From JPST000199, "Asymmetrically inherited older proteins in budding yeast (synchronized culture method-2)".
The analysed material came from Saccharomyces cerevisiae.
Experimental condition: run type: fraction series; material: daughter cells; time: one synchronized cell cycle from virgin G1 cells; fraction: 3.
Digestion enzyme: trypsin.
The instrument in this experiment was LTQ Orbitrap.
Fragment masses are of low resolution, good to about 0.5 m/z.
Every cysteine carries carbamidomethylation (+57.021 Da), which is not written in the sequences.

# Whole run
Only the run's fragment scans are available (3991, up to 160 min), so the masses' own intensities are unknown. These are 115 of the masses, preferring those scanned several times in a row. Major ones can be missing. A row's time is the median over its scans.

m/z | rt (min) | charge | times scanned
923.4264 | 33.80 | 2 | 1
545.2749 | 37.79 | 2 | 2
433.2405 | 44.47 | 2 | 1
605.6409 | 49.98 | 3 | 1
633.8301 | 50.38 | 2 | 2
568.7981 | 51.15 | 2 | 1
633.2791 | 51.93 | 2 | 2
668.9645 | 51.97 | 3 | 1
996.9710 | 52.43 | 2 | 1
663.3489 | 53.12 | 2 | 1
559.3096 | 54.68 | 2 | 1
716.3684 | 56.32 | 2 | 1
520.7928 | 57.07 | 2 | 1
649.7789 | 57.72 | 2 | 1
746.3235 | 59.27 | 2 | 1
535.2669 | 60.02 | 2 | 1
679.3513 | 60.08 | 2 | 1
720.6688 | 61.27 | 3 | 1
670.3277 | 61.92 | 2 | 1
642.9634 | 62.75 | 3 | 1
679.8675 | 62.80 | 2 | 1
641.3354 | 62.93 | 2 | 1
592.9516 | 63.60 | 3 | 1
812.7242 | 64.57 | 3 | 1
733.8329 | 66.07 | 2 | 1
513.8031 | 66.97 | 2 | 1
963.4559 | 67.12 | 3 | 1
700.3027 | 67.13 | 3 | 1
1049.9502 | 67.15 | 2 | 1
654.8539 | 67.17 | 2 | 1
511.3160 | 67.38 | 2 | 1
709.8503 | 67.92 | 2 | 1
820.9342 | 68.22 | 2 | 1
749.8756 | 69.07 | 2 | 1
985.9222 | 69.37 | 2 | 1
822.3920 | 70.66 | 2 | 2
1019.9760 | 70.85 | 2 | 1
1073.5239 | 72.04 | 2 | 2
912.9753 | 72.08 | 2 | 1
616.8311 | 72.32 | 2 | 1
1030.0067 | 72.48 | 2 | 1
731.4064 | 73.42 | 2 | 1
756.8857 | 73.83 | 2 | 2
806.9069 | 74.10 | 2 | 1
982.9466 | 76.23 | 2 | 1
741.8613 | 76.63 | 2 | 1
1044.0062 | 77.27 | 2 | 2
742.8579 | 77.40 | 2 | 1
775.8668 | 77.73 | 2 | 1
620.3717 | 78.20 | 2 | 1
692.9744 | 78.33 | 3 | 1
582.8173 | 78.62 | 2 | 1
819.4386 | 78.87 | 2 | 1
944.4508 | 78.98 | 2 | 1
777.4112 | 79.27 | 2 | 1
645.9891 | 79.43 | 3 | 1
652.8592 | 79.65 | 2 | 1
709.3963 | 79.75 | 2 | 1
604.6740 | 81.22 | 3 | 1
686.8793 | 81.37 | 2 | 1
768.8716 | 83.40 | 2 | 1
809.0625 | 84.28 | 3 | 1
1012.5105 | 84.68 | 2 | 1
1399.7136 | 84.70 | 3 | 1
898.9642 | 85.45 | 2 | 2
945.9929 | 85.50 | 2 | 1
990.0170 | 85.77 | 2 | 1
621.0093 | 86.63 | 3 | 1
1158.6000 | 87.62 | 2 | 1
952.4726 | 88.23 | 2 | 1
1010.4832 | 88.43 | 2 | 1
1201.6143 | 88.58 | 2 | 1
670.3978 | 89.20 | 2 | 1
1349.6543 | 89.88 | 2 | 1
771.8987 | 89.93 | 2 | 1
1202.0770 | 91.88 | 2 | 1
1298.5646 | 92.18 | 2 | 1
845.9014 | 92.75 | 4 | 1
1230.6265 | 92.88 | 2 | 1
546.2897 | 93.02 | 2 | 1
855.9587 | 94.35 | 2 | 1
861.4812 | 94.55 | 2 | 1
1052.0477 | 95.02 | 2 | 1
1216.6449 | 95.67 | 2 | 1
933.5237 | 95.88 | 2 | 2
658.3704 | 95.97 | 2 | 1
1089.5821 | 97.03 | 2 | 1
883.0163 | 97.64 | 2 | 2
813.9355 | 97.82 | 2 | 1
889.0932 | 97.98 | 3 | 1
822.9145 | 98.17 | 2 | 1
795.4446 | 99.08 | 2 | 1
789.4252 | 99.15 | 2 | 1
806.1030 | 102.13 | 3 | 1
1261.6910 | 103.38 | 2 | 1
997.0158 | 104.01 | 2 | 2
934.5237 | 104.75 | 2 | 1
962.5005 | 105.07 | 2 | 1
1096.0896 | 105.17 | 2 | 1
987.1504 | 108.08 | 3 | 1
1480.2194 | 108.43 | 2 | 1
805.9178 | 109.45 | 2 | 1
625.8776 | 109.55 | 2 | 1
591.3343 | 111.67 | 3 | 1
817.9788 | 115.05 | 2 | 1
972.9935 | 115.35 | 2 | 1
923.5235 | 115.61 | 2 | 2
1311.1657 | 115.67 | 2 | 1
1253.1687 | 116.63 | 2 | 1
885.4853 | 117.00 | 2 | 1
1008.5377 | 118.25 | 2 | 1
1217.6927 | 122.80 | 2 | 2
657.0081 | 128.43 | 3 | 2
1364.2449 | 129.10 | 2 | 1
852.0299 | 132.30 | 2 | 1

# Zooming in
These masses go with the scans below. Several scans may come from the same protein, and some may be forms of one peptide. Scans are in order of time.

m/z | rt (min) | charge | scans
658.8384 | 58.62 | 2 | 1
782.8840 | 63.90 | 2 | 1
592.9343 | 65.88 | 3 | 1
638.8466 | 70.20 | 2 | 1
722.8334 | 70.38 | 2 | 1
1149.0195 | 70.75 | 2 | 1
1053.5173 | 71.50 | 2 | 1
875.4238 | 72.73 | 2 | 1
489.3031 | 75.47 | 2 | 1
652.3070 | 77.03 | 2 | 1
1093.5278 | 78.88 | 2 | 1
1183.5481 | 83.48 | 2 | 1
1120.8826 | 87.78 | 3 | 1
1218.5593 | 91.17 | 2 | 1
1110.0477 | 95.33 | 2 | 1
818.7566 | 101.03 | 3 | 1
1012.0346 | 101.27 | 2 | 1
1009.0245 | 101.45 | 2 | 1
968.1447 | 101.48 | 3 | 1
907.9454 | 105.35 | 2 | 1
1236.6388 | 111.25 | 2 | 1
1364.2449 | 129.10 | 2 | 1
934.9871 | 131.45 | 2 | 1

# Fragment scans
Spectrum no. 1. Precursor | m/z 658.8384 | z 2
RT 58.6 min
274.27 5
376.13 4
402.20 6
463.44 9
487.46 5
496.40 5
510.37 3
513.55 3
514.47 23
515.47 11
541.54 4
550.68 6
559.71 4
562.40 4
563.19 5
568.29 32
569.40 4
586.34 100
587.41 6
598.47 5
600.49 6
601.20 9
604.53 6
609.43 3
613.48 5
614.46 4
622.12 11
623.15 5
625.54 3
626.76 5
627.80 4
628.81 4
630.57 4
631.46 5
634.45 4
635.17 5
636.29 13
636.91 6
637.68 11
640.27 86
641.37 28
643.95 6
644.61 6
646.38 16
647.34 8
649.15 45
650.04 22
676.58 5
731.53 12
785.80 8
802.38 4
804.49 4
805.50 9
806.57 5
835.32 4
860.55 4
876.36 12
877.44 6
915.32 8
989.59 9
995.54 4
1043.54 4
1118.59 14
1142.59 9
Assigned peaks:
274.27	y2 +VR
731.53	y6
860.55	y7 +E
989.59	y8 +E
1118.59	y9 +E
609.43	y10(2+) +V
586.34	b5
802.38	b7 +SE
1043.54	b9 +LQ
1142.59	b10 +V
568.29	b5-H2O
569.40	b5-H2O 13C
587.41	b5 13C
Candidates, best first: {"VVEEESELQVR": 0.99}
Source protein: YAP1-binding protein 1 (YBP1, P38315)

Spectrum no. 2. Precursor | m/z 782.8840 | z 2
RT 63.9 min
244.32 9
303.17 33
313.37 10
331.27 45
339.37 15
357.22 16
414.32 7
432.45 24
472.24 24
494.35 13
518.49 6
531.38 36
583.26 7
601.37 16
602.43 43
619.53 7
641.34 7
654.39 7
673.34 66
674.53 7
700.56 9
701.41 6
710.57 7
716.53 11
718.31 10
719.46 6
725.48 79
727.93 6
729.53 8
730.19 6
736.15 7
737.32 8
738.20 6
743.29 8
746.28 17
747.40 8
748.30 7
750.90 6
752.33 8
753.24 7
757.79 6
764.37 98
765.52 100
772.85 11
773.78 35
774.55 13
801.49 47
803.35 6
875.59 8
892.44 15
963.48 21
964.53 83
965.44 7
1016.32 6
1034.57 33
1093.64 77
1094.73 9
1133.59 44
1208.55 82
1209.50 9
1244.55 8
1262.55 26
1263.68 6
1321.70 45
Assigned peaks:
303.17	y2 +QR
432.45	y3 +E
531.38	y4 +V
602.43	y5 +A
673.34	y6 +A
801.49	y7 +Q
964.53	y8 +Y
1093.64	y9 +E
1208.55	y10 +D
1321.70	y11 +L
725.48	y12(2+) +K
244.32	b2 +DK
357.22	b3 +L
472.24	b4 +D
601.37	b5 +E
764.37	b6 +Y
892.44	b7 +Q
963.48	b8 +A
1034.57	b9 +A
1133.59	b10 +V
1262.55	b11 +E
414.32	y3-H2O
716.53	y12-H2O(2+)
339.37	b3-H2O
583.26	b5-H2O
746.28	b6-H2O
1244.55	b11-H2O
773.78	parent-H2O(2+)
674.53	y6 13C
965.44	y8 13C
1094.73	y9 13C
1209.50	y10 13C
1263.68	b11 13C
Candidates, best first: {"DKLDEYQAAVEQR": 0.99}
Source protein: DNA polymerase epsilon subunit D (DPB4, Q04603)

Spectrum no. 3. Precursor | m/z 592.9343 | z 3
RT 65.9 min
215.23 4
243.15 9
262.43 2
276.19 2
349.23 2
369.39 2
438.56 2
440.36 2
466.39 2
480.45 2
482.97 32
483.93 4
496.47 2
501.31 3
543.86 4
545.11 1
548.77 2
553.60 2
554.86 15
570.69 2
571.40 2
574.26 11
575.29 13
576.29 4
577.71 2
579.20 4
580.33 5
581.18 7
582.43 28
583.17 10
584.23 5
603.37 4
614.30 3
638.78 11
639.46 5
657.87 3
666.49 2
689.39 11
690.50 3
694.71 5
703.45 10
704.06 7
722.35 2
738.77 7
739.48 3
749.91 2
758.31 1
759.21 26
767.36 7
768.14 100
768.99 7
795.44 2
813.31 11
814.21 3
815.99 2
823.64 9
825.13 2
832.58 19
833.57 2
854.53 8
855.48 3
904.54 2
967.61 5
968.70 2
Assigned peaks:
440.36	y4
603.37	y5 +Y
496.47	y8(2+) +DCI
582.43	y10(2+) +GD
638.78	y11(2+) +L
703.45	y12(2+) +E
768.14	y13(2+) +E
832.58	y14(2+) +E
243.15	b2 +IE
501.31	b4 +EE
614.30	b5 +L
215.23	a2
759.21	y13-H2O(2+) or y13-NH3(2+)
Candidates, best first: {"IEEELGDDCIYAGHR": 0.99}
Source protein: Enolase-related protein 1 (ERR1, P0CX10) (or a close relative)

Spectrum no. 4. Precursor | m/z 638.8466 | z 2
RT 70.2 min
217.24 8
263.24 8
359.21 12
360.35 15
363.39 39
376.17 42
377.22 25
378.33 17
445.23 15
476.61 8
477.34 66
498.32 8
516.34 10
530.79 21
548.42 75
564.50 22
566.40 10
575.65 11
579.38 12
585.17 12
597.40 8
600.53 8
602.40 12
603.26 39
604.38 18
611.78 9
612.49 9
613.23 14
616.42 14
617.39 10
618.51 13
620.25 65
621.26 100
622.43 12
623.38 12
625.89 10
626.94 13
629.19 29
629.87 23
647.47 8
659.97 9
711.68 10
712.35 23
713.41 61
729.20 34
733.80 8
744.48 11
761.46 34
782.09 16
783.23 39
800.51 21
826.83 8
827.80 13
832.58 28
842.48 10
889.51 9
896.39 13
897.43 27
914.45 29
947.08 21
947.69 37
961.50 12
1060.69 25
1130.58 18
Assigned peaks:
363.39	y3 +PLK[Label:13C(6)]
477.34	y4 +N
548.42	y5 +A
647.47	y6 +V
761.46	y7 +N
832.58	y8 +A
947.69	y9 +D
1060.69	y10 +I
217.24	b2 +TD
445.23	b4 +ID
516.34	b5 +A
729.20	b7 +NV
800.51	b8 +A
914.45	b9 +N
744.48	y7-NH3
498.32	b5-H2O
613.23	b6-NH3
712.35	b7-NH3
896.39	b9-H2O
897.43	b9-NH3
629.87	parent-H2O(2+)
Candidates, best first: {"TDIDANVANPLK[Label:13C(6)]": 0.99}
Source protein: Vacuolar transporter chaperone complex subunit 2 (VTC2, P43585)

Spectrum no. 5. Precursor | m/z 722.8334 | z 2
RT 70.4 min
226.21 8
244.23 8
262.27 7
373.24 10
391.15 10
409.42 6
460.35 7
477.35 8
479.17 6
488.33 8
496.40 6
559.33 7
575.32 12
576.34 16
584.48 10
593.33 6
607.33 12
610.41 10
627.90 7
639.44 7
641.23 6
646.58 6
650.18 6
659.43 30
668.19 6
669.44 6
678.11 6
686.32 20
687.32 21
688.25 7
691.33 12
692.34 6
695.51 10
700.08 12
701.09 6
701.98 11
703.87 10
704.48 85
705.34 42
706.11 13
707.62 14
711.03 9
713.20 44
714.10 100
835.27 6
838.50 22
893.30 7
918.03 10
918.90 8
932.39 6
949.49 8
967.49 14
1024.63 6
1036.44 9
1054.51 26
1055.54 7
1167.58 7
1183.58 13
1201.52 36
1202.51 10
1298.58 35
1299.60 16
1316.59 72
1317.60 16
Assigned peaks:
262.27	y2 +DK
496.40	y4 +SF
610.41	y5 +N
838.50	y7 +DL
967.49	y8 +E
1054.51	y9 +S
1201.52	y10 +F
1316.59	y11 +D
391.15	b3 +KDF
607.33	b5 +SE
1036.44	b9
1183.58	b10 +F
1298.58	b11 +D
479.17	y4-NH3
593.33	y5-NH3
226.21	b2-H2O
373.24	b3-H2O
460.35	b4-H2O
932.39	b8-NH3
714.10	parent-H2O(2+)
1055.54	y9 13C
1202.51	y10 13C
1317.60	y11 13C
Candidates, best first: {"KDFSEDLNSFDK": 0.99}
Source protein: Uncharacterized protein YMR074C (YMR074C, Q04773)

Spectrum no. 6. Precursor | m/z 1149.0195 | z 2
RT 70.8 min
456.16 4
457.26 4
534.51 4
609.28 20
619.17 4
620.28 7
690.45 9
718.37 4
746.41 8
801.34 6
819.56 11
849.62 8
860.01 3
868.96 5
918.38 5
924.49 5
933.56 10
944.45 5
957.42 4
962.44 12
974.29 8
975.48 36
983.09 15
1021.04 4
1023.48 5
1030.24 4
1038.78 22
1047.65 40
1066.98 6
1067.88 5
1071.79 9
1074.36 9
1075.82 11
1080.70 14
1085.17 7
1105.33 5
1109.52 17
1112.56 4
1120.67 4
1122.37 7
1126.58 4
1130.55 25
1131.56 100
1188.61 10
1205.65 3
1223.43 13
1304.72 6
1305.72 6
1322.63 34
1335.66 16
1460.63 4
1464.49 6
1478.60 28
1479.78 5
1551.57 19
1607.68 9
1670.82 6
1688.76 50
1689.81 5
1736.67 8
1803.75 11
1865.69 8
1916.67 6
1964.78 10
Assigned peaks:
690.45	y6
819.56	y7 +E
918.38	y8 +V
975.48	y9 +G
1074.36	y10 +V
1188.61	y11 +N
1335.66	y12 +F
1551.57	y14 +SE
1688.76	y15 +H
1803.75	y16 +D
1023.48	y18(2+) +EI
1080.70	y19(2+) +N
609.28	b5
746.41	b6 +H
962.44	b8 +SE
1109.52	b9 +F
1223.43	b10 +N
1322.63	b11 +V
1478.60	b13 +GV
1607.68	b14 +E
1736.67	b15 +E
868.96	b15(2+)
1865.69	b16 +E
933.56	b16(2+)
1964.78	b17 +V
983.09	b17(2+)
1047.65	b18(2+) +E
801.34	y7-H2O
957.42	y9-H2O
1670.82	y15-H2O
1071.79	y19-H2O(2+)
944.45	b8-H2O
1205.65	b10-H2O
1304.72	b11-H2O
1305.72	b11-NH3
1460.63	b13-H2O
718.37	a6
1479.78	b13 13C
1689.81	y15 13C
Candidates, best first: {"HNEIDHSEFNVGVEEEVEGK": 0.99}
Source protein: rRNA-processing protein EBP2 (EBP2, P36049)

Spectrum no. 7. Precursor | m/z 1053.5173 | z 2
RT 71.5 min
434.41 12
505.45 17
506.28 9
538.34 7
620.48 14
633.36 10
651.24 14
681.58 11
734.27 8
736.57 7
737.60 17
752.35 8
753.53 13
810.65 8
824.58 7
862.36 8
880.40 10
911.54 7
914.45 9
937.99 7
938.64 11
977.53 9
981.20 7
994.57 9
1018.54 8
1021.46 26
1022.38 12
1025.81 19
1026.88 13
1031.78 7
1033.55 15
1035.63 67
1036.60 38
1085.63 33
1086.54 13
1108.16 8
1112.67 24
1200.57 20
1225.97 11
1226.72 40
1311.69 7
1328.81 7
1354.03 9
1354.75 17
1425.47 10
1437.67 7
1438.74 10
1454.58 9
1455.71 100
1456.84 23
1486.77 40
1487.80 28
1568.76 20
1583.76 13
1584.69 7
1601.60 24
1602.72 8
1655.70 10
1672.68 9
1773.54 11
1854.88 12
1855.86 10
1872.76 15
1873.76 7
Assigned peaks:
681.58	y7
810.65	y8 +E
911.54	y9 +T
1025.81	y10 +N
1112.67	y11 +S
1226.72	y12 +N
1354.75	y13 +Q
1455.71	y14 +T
1568.76	y15 +I
914.45	y18(2+) +TSA
538.34	b5
651.24	b6 +I
752.35	b7 +T
880.40	b8 +Q
994.57	b9 +N
1425.47	b13
1437.67	y14-H2O
1438.74	y14-NH3
633.36	b6-H2O
734.27	b7-H2O
862.36	b8-H2O
977.53	b9-NH3
1026.88	y10 13C
1456.84	y14 13C
Candidates, best first: {"YDTSAITQNSNTEGLATVSK[Label:13C(6)]": 0.99}
Source protein: Myosin-4 (MYO4, P32492)

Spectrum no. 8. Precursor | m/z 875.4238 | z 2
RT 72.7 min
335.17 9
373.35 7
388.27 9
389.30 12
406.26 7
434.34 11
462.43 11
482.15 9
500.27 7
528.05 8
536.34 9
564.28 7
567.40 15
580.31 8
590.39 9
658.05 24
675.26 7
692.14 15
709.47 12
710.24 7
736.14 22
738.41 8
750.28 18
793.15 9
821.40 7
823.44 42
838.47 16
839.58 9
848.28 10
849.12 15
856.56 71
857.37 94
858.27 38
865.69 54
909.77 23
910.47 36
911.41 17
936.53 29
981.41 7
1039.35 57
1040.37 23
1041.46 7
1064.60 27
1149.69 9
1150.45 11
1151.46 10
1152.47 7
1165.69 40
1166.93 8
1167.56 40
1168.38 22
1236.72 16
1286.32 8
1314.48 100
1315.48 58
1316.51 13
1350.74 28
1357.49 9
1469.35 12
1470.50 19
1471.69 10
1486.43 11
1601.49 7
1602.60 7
Assigned peaks:
580.31	y4
709.47	y5 +E
823.44	y6 +N
936.53	y7 +I
1064.60	y8 +Q
1165.69	y9 +T
1236.72	y10 +A
1350.74	y11 +N
434.34	y3-NH3
567.40	b6-H2O
910.47	b9-NH3
911.41	b9-NH3 13C
Candidates, best first: {"ENGVNATQINEELYR": 0.99}
Source protein: Myosin-2 (MYO2, P19524)

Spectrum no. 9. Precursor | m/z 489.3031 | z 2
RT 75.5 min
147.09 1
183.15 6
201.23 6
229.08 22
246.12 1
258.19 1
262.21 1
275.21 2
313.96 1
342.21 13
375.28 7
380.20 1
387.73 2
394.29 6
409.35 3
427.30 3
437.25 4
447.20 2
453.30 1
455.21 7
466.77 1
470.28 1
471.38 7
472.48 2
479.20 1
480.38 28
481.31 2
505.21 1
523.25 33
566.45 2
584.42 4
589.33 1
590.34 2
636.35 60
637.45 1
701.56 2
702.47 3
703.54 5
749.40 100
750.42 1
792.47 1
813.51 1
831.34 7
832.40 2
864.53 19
Assigned peaks:
394.29	y3 +LQK[Label:13C(6)]
523.25	y4 +E
636.35	y5 +I
749.40	y6 +I
375.28	y6(2+)
864.53	y7 +D
229.08	b2 +ID
342.21	b3 +I
455.21	b4 +I
584.42	b5 +E
437.25	b4-H2O
201.23	a2
427.30	a4
480.38	parent-H2O(2+)
637.45	y5 13C
750.42	y6 13C
Candidates, best first: {"IDIIELQK[Label:13C(6)]": 0.99}
Source protein: Fatty acid synthase subunit beta (FAS1, P07149)

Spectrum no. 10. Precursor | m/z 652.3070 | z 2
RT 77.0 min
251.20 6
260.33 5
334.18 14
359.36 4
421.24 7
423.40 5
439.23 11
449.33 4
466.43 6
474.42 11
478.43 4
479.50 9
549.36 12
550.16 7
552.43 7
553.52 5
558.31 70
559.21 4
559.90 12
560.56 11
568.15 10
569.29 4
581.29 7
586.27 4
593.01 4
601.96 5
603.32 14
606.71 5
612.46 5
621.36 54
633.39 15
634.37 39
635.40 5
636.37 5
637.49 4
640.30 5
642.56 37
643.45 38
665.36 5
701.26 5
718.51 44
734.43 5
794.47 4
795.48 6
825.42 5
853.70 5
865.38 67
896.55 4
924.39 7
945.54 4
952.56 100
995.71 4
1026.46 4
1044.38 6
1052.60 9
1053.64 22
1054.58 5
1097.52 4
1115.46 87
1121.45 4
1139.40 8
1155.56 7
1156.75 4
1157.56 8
Assigned peaks:
260.33	y2 +LK
359.36	y3 +V
474.42	y4 +D
603.32	y5 +E
718.51	y6 +D
865.38	y7 +F
952.56	y8 +S
1115.46	y9 +Y
558.31	y9(2+)
601.96	y10(2+) +S
439.23	b4
945.54	b8
1044.38	b9 +V
1157.56	b10 +L
1097.52	y9-H2O
549.36	y9-H2O(2+)
334.18	b3-H2O
421.24	b4-H2O
568.15	b5-H2O
1026.46	b9-H2O
1139.40	b10-H2O
643.45	parent-H2O(2+)
569.29	b5-H2O 13C
Candidates, best first: {"TSYSFDEDVLK": 0.99}
Source protein: Transketolase 2 (TKL2, P33315)

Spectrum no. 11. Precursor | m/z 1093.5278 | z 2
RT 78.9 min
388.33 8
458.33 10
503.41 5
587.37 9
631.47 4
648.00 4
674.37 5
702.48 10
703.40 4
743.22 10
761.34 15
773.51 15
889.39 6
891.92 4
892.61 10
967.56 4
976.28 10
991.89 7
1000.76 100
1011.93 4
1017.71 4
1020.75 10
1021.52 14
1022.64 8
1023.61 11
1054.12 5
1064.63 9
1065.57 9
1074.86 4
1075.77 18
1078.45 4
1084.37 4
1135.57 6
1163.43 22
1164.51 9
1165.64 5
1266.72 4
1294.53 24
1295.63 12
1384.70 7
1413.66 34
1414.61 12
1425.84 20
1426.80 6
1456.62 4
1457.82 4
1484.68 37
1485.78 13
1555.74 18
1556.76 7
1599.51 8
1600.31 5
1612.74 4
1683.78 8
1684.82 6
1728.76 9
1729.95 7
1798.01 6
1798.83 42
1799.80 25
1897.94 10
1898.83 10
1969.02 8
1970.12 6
Assigned peaks:
773.51	y6
1000.76	y8 +KV
1294.53	y10 +FF
648.00	y10(2+)
1425.84	y11 +M
761.34	b6
892.61	b7 +M
1413.66	b11
1020.75	b16(2+)
1021.52	b8-H2O
1295.63	y10 13C
1414.61	b11 13C
1426.80	y11 13C
Candidates, best first: {"LFENEKMFFKVFNM[Oxidation]MSK": 0.55, "LFENEKMFFKVFNMM[Oxidation]SK": 0.35}
The peaks do not settle the modification site.
Source protein: Target of rapamycin complex 2 subunit TSC11 (TSC11, P40061)

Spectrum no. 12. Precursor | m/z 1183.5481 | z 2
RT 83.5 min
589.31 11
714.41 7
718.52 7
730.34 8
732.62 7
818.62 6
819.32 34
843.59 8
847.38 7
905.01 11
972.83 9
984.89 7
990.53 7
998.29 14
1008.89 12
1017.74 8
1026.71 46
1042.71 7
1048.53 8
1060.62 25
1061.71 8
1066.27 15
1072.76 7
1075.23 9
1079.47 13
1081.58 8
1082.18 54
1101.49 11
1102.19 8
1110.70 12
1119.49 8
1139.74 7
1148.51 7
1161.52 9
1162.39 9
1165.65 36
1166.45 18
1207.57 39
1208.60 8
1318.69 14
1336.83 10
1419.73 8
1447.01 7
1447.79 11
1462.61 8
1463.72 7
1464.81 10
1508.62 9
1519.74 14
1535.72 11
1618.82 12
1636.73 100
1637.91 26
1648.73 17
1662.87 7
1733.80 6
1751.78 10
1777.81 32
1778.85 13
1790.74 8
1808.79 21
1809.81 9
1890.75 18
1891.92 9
Assigned peaks:
589.31	y5
718.52	y6 +E
847.38	y7 +E
1060.62	y9 +GR
1207.57	y10 +F
1464.81	y12 +QE
1535.72	y13 +A
1636.73	y14 +T
819.32	y14(2+)
1751.78	y15 +D
1808.79	y16 +G
905.01	y16(2+)
998.29	y17(2+) +W
1026.71	y18(2+) +G
730.34	b7
1519.74	b14
1648.73	b15 +E
1777.81	b16 +E
1890.75	b17 +L
1075.23	b19(2+) +EE
1110.70	b20(2+) +A
1318.69	y11-H2O
1618.82	y14-H2O
1733.80	y15-H2O
1790.74	y16-H2O
1081.58	y19-H2O(2+)
1061.71	y9 13C
1208.60	y10 13C
1637.91	y14 13C
1778.85	b16 13C
1809.81	y16 13C
1891.92	b17 13C
Candidates, best first: {"SVQGWGDTAQEFGREELEEAK": 0.99}
Source protein: Mitochondrial outer membrane protein OM45 (OM45, P16547)

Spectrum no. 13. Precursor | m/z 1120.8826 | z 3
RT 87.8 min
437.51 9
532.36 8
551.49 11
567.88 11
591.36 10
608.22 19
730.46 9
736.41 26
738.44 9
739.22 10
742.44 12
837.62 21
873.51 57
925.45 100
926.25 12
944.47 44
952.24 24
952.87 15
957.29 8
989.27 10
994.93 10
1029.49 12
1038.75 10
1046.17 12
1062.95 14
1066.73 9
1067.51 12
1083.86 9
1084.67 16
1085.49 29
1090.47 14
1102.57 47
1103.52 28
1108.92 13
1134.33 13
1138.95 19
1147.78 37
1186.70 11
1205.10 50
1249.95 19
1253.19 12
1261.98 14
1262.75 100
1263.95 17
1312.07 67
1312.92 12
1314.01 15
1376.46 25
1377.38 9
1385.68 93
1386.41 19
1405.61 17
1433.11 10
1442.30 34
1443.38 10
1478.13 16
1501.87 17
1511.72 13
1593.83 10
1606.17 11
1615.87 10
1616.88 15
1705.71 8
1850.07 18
Assigned peaks:
742.44	y6
1249.95	y11
1850.07	y17
925.45	y17(2+)
1090.47	y20(2+) +SQD
1147.78	y21(2+) +N
1205.10	y22(2+) +D
1262.75	y23(2+) +D
1312.07	y24(2+) +V
1385.68	y25(2+) +F
1442.30	y26(2+) +I
738.44	b6
837.62	b7 +V
952.87	b8 +D
1067.51	b9 +D
1511.72	b13
591.36	b5 or b10(2+)
Candidates, best first: {"K[Label:13C(6)]TELIFVDDNSQDGSVEEVDALAHQGYNVR[Label:13C(6)]": 0.90}
Source protein: Dolichol-phosphate mannosyltransferase (DPM1, P14020)

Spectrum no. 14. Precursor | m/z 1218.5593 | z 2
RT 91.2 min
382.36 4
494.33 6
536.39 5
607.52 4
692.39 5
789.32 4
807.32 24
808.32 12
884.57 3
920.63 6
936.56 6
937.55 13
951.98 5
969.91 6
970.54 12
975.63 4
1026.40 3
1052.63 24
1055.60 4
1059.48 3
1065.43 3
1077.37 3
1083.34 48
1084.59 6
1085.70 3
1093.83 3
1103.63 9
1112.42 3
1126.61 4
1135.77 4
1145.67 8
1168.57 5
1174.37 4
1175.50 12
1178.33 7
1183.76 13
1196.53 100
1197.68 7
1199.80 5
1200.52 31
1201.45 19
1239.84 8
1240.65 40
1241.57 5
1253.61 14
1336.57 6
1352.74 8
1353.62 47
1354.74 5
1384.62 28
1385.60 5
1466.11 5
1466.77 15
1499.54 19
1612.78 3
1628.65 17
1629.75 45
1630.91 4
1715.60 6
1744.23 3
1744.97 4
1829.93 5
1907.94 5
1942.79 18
Assigned peaks:
494.33	y4
607.52	y5 +I
937.55	y8 +ESN
1052.63	y9 +D
1183.76	y10 +M
1240.65	y11 +G
1353.62	y12 +I
1466.77	y13 +I
1629.75	y14 +Y
1744.97	y15 +D
1907.94	y16 +Y
692.39	b5
807.32	b6 +D
970.54	b7 +Y
1083.34	b8 +I
1196.53	b9 +I
1253.61	b10 +G
1384.62	b11 +M
1499.54	b12 +D
1628.65	b13 +E
1715.60	b14 +S
1829.93	b15 +N
1942.79	b16 +I
920.63	y8-NH3
1336.57	y12-NH3
1612.78	y14-NH3
789.32	b6-H2O
1065.43	b8-H2O
1055.60	a8
1168.57	a9
808.32	b6 13C
1197.68	b9 13C
1241.57	y11 13C
1354.74	y12 13C
1385.60	b11 13C
1630.91	y14 13C
Candidates, best first: {"HFDEYDYIIGMDESNINNLK[Label:13C(6)]": 0.99}
Source protein: Low molecular weight phosphotyrosine protein phosphatase (LTP1, P40347)

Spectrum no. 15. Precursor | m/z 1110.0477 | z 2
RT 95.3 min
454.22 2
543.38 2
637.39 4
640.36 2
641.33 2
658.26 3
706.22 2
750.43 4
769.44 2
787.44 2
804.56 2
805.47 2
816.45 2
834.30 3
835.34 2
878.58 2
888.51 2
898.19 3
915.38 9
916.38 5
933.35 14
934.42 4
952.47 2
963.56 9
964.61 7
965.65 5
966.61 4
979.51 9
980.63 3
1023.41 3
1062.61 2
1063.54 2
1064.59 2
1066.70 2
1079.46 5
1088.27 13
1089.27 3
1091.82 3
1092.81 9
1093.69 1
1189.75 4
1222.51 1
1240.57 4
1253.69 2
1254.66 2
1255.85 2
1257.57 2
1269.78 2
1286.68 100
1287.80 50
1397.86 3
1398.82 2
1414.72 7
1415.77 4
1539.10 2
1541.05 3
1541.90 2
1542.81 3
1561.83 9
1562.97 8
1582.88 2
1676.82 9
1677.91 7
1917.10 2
Assigned peaks:
637.39	y6
750.43	y7 +L
878.58	y8 +Q
979.51	y9 +T
1092.81	y10 +I
1189.75	y11 +P
1286.68	y12 +P
1414.72	y13 +Q
1561.83	y14 +F
1676.82	y15 +D
658.26	b6
933.35	b8 +FQ
1240.57	b11 +PPI
1582.88	b14 +TQL
1397.86	y13-NH3
640.36	b6-H2O
915.38	b8-H2O
934.42	b8 13C
980.63	y9 13C
1093.69	y10 13C
1287.80	y12 13C
1398.82	y13-NH3 13C
1415.77	y13 13C
1562.97	y14 13C
1677.91	y15 13C
Candidates, best first: {"WEGAVDFQPPITQLGNYAGR": 0.99}
Source protein: Transketolase 2 (TKL2, P33315)

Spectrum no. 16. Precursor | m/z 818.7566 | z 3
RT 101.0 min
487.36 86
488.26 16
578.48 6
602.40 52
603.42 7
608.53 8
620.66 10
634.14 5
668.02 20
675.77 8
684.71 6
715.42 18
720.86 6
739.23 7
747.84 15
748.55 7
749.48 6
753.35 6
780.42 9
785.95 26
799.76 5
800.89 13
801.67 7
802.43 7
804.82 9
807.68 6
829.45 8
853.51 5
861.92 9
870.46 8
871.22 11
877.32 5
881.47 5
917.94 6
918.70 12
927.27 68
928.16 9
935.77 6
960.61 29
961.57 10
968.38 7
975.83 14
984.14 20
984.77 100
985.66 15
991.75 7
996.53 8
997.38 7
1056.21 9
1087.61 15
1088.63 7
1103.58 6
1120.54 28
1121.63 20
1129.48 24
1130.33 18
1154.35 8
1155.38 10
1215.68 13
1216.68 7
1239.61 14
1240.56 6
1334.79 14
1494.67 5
Assigned peaks: none
Candidates, best first: no confident match

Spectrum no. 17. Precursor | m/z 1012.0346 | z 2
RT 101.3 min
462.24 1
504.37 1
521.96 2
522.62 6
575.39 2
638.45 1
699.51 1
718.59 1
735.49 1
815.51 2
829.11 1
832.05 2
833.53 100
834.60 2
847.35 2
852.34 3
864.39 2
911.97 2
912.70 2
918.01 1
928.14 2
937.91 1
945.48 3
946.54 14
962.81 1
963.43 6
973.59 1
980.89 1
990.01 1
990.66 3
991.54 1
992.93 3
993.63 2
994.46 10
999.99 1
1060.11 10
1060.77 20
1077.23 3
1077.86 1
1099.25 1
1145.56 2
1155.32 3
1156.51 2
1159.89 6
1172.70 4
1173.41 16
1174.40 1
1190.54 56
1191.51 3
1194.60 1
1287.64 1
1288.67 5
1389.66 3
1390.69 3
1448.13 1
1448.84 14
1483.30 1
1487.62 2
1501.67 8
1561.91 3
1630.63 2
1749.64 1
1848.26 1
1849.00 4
Assigned peaks:
833.53	y7
946.54	y8 +I
1060.77	y9 +N
1159.89	y10 +V
1288.67	y11 +E
1448.84	y12 +C
1561.91	y13 +I
575.39	b5
864.39	b7 +CE
963.43	b8 +V
1077.23	b9 +N
1190.54	b10 +I
1501.67	b13 +PTI
945.48	b8-H2O
1172.70	b10-H2O
1173.41	b10-NH3
834.60	y7 13C
1174.40	b10-NH3 13C
1191.51	b10 13C
Candidates, best first: {"AENFICEVNIPTIELVR[Label:13C(6)]": 0.99}
Source protein: Tricalbin-2 (TCB2, P48231)

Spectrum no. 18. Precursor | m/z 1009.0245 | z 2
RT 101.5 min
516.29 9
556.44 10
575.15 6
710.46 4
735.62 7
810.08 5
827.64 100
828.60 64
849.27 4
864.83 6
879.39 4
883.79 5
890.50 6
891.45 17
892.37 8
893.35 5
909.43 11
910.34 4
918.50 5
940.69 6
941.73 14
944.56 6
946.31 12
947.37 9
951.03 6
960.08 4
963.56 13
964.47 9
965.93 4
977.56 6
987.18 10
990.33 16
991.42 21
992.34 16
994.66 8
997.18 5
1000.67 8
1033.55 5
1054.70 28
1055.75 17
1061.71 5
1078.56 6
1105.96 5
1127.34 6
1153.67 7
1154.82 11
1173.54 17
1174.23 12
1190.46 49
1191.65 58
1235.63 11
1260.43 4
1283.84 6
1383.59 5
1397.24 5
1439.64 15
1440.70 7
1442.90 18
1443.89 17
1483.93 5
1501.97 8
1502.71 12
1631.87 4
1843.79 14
Against scan 17, the neutral mass is about 6.02 Da lighter. Shared peaks include scan 17's b8 and b13. Moved by the same mass: scan 17's y7 to 827.64, y8 to 940.69, y9 to 1054.70, y10 to 1153.67, y12 to 1442.90.
Assigned peaks:
516.29	y4
827.64	y7 +PTI
940.69	y8 +I
1054.70	y9 +N
1153.67	y10 +V
1442.90	y12 +CE
909.43	y15(2+) +NFI
735.62	b6
963.56	b8 +EV
1501.97	b13
1173.54	b10-NH3
1483.93	b13-H2O
828.60	y7 13C
964.47	b8 13C
1055.75	y9 13C
1443.89	y12 13C
Candidates, best first: {"AENFICEVNIPTIELVR": 0.99}
Source protein: Tricalbin-2 (TCB2, P48231)

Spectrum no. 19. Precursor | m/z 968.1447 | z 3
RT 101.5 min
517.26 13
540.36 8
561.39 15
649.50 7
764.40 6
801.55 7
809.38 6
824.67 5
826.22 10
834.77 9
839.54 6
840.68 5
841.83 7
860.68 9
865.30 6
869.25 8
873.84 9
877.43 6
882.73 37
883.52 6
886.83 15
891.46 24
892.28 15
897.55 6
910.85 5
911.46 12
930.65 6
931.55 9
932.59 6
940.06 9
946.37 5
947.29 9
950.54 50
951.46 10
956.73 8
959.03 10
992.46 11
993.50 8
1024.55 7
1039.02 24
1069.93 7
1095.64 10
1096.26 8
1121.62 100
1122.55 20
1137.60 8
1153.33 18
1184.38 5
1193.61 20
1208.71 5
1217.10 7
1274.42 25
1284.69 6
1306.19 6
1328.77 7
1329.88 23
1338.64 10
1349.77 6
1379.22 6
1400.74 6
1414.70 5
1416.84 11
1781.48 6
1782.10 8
Assigned peaks:
649.50	y6
764.40	y7 +D
911.46	y8 +F
1121.62	y10 +PL
561.39	y10(2+)
1349.77	y12 +EV
801.55	y14(2+) +HD
1039.02	y18(2+)
1095.64	y19(2+) +I
1153.33	y20(2+) +D
1217.10	y21(2+) +Q
1274.42	y22(2+) +N
1338.64	y23(2+) +Q
930.65	y24(3+) +N
826.22	b7
841.83	b14(2+)
1782.10	b15 +V
891.46	b15(2+)
940.06	b16(2+) +P
1069.93	b18(2+) +LF
517.26	y5-H2O
809.38	b7-NH3
1137.60	b10-NH3
882.73	b15-H2O(2+)
1122.55	y10 13C
Candidates, best first: {"LNQNQDISQLFHDEVPLFDNSITSK": 0.99}
Source protein: Vacuolar protein sorting-associated protein 28 (VPS28, Q02767)

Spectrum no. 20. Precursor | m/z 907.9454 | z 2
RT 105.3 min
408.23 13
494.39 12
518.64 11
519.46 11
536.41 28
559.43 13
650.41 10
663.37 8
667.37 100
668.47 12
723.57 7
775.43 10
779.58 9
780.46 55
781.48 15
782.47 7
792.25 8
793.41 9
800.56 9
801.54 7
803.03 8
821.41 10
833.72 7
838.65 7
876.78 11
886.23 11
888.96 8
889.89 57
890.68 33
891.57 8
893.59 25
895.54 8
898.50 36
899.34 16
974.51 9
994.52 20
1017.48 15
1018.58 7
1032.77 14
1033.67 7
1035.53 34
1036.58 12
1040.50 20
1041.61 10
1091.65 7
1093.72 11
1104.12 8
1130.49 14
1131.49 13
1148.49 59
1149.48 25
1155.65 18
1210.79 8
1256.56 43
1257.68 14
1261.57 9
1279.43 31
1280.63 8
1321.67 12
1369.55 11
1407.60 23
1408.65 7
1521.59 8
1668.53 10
Assigned peaks:
408.23	y3 +NFK
536.41	y4 +Q
667.37	y5 +M
780.46	y6 +I
893.59	y7 +L
1040.50	y8 +F
1155.65	y9 +D
1256.56	y10 +T
1369.55	y11 +L
559.43	b5
775.43	b7 +TD
1035.53	b9 +FL
1148.49	b10 +I
1279.43	b11 +M
1407.60	b12 +Q
1521.59	b13 +N
650.41	y5-NH3
833.72	y14-H2O(2+)
1017.48	b9-H2O
1130.49	b10-H2O
1261.57	b11-H2O
898.50	parent-H2O(2+)
668.47	y5 13C
781.48	y6 13C
1036.58	b9 13C
1041.61	y8 13C
1131.49	b10-H2O 13C
1149.48	b10 13C
1257.68	y10 13C
1408.65	b12 13C
Candidates, best first: {"MADQLTDFLIMQNFK": 0.99}
Source protein: ATP-dependent RNA helicase DBP1 (DBP1, P24784)

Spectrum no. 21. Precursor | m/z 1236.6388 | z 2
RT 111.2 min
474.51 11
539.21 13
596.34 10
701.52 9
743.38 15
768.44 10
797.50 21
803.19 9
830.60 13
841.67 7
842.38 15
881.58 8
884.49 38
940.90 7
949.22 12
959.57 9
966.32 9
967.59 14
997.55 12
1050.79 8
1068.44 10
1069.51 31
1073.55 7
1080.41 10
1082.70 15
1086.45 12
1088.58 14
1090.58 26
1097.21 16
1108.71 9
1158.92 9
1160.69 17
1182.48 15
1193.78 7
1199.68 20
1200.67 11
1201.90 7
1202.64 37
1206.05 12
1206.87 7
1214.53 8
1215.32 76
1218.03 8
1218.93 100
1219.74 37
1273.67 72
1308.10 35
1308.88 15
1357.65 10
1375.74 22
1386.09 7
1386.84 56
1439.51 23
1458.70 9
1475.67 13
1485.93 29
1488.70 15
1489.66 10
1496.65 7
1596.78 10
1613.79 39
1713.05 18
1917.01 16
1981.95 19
Assigned peaks:
474.51	y4
701.52	y6 +NL
830.60	y7 +E
959.57	y8 +E
1088.58	y9 +E
1202.64	y10 +N
1273.67	y11 +A
1386.84	y12 +I
1485.93	y13 +V
1613.79	y14 +Q
1713.05	y15 +V
1917.01	y17 +GF
1086.45	b10
1199.68	b11 +I
1596.78	y14-NH3
539.21	b5-NH3
596.34	b6-NH3
743.38	b7-NH3
841.67	b8-H2O
842.38	b8-NH3
1068.44	b10-H2O
1069.51	b10-NH3
1496.65	b14-NH3
1981.95	b18-NH3
1200.67	b11 13C
Candidates, best first: {"QLENAGFVQVIANEEENLLVSR": 0.99}
Source protein: Uncharacterized mitochondrial membrane protein FMP10 (FMP10, P40098)

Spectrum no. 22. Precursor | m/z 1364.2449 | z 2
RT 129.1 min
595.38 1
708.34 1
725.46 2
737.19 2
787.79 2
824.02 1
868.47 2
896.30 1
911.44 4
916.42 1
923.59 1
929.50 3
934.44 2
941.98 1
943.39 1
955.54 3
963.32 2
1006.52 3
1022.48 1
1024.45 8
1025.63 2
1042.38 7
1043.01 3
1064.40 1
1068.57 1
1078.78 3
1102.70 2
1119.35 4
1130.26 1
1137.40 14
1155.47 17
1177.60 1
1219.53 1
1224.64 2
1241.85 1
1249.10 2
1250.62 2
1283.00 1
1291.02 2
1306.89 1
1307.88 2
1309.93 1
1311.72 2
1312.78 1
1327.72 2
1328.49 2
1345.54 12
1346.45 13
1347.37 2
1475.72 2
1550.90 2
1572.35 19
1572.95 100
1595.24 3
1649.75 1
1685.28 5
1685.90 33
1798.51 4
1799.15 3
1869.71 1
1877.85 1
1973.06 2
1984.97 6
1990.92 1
Assigned peaks:
737.19	y6
1475.72	y13
1572.95	y14 +P
1685.90	y15 +I
1799.15	y16 +I
1984.97	y18 +DA
929.50	b9
1042.38	b10 +I
1155.47	b11 +I
911.44	b9-H2O
1024.45	b10-H2O
1137.40	b11-H2O
Candidates, best first: {"ITQISSIDAIIPGQIVDLLCESITK": 0.99}
Source protein: rRNA biogenesis protein RRP5 (RRP5, Q05022)

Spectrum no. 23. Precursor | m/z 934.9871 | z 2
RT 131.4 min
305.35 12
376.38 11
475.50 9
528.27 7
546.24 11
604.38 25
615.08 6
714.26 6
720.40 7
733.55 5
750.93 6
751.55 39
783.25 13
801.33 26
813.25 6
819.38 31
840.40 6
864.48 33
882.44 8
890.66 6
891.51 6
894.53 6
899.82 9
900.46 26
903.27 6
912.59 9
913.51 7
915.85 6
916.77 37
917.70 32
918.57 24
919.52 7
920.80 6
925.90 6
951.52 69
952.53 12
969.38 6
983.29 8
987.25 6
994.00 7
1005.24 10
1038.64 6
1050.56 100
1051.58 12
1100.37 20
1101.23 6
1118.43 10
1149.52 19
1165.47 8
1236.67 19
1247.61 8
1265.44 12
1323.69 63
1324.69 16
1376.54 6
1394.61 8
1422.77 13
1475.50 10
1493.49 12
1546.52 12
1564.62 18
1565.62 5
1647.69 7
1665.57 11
Assigned peaks:
305.35	y3 +TGK
376.38	y4 +A
475.50	y5 +V
604.38	y6 +E
751.55	y7 +F
864.48	y8 +L
951.52	y9 +S
1050.56	y10 +V
1149.52	y11 +V
1236.67	y12 +S
1323.69	y13 +S
1422.77	y14 +V
546.24	b5
720.40	b7 +SS
819.38	b8 +V
1005.24	b10 +VS
1118.43	b11 +L
1265.44	b12 +F
1394.61	b13 +E
1493.49	b14 +V
1564.62	b15 +A
733.55	y7-H2O
528.27	b5-H2O
615.08	b6-H2O
801.33	b8-H2O
900.46	b9-H2O
1100.37	b11-H2O
1247.61	b12-H2O
1376.54	b13-H2O
1647.69	b16-H2O
925.90	parent-H2O(2+)
952.53	y9 13C
1051.58	y10 13C
1101.23	b11-H2O 13C
1324.69	y13 13C
1565.62	b15 13C
Candidates, best first: {"MDSLVSSVVSLFEVATGK": 0.99}
Source protein: Glutamine-dependent NAD(+) synthetase (QNS1, P38795)

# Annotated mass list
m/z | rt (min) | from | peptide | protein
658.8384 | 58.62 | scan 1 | VVEEESELQVR | YBP1
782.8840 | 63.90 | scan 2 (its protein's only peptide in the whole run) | DKLDEYQAAVEQR | DPB4 (rests on one peptide)
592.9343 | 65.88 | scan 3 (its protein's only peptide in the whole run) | IEEELGDDCIYAGHR | ERR1 (or a close relative) (rests on one peptide)
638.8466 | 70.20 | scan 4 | TDIDANVANPLK[Label:13C(6)] | VTC2
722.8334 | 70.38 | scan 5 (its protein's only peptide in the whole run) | KDFSEDLNSFDK | YMR074C (rests on one peptide)
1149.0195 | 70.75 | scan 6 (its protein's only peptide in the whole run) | HNEIDHSEFNVGVEEEVEGK | EBP2 (rests on one peptide)
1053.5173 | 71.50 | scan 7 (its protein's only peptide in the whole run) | YDTSAITQNSNTEGLATVSK[Label:13C(6)] | MYO4 (rests on one peptide)
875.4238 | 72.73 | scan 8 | ENGVNATQINEELYR | MYO2
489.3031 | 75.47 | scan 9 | IDIIELQK[Label:13C(6)] | FAS1
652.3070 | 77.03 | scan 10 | TSYSFDEDVLK | TKL2
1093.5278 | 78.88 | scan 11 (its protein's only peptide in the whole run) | LFENEKMFFKVFNM[Oxidation]MSK (site uncertain) | TSC11 (rests on one peptide)
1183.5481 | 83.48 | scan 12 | SVQGWGDTAQEFGREELEEAK | OM45
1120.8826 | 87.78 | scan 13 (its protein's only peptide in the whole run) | K[Label:13C(6)]TELIFVDDNSQDGSVEEVDALAHQGYNVR[Label:13C(6)] | DPM1 (rests on one peptide)
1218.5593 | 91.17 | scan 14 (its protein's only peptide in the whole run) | HFDEYDYIIGMDESNINNLK[Label:13C(6)] | LTP1 (rests on one peptide)
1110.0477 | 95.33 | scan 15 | WEGAVDFQPPITQLGNYAGR | TKL2
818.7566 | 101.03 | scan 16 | unknown | -
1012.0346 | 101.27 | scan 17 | AENFICEVNIPTIELVR[Label:13C(6)] | TCB2
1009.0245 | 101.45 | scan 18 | AENFICEVNIPTIELVR | TCB2
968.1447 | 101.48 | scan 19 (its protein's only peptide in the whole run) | LNQNQDISQLFHDEVPLFDNSITSK | VPS28 (rests on one peptide)
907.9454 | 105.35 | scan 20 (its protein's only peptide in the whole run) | MADQLTDFLIMQNFK | DBP1 (rests on one peptide)
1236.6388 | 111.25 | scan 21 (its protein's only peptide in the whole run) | QLENAGFVQVIANEEENLLVSR | FMP10 (rests on one peptide)
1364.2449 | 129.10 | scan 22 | ITQISSIDAIIPGQIVDLLCESITK | RRP5
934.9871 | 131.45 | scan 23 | MDSLVSSVVSLFEVATGK | QNS1

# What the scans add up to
- Scans 10 and 15: 2 peptides of Transketolase 2 (TKL2, P33315). These scans cover residues 195-205 and 391-410 of its 681 residues.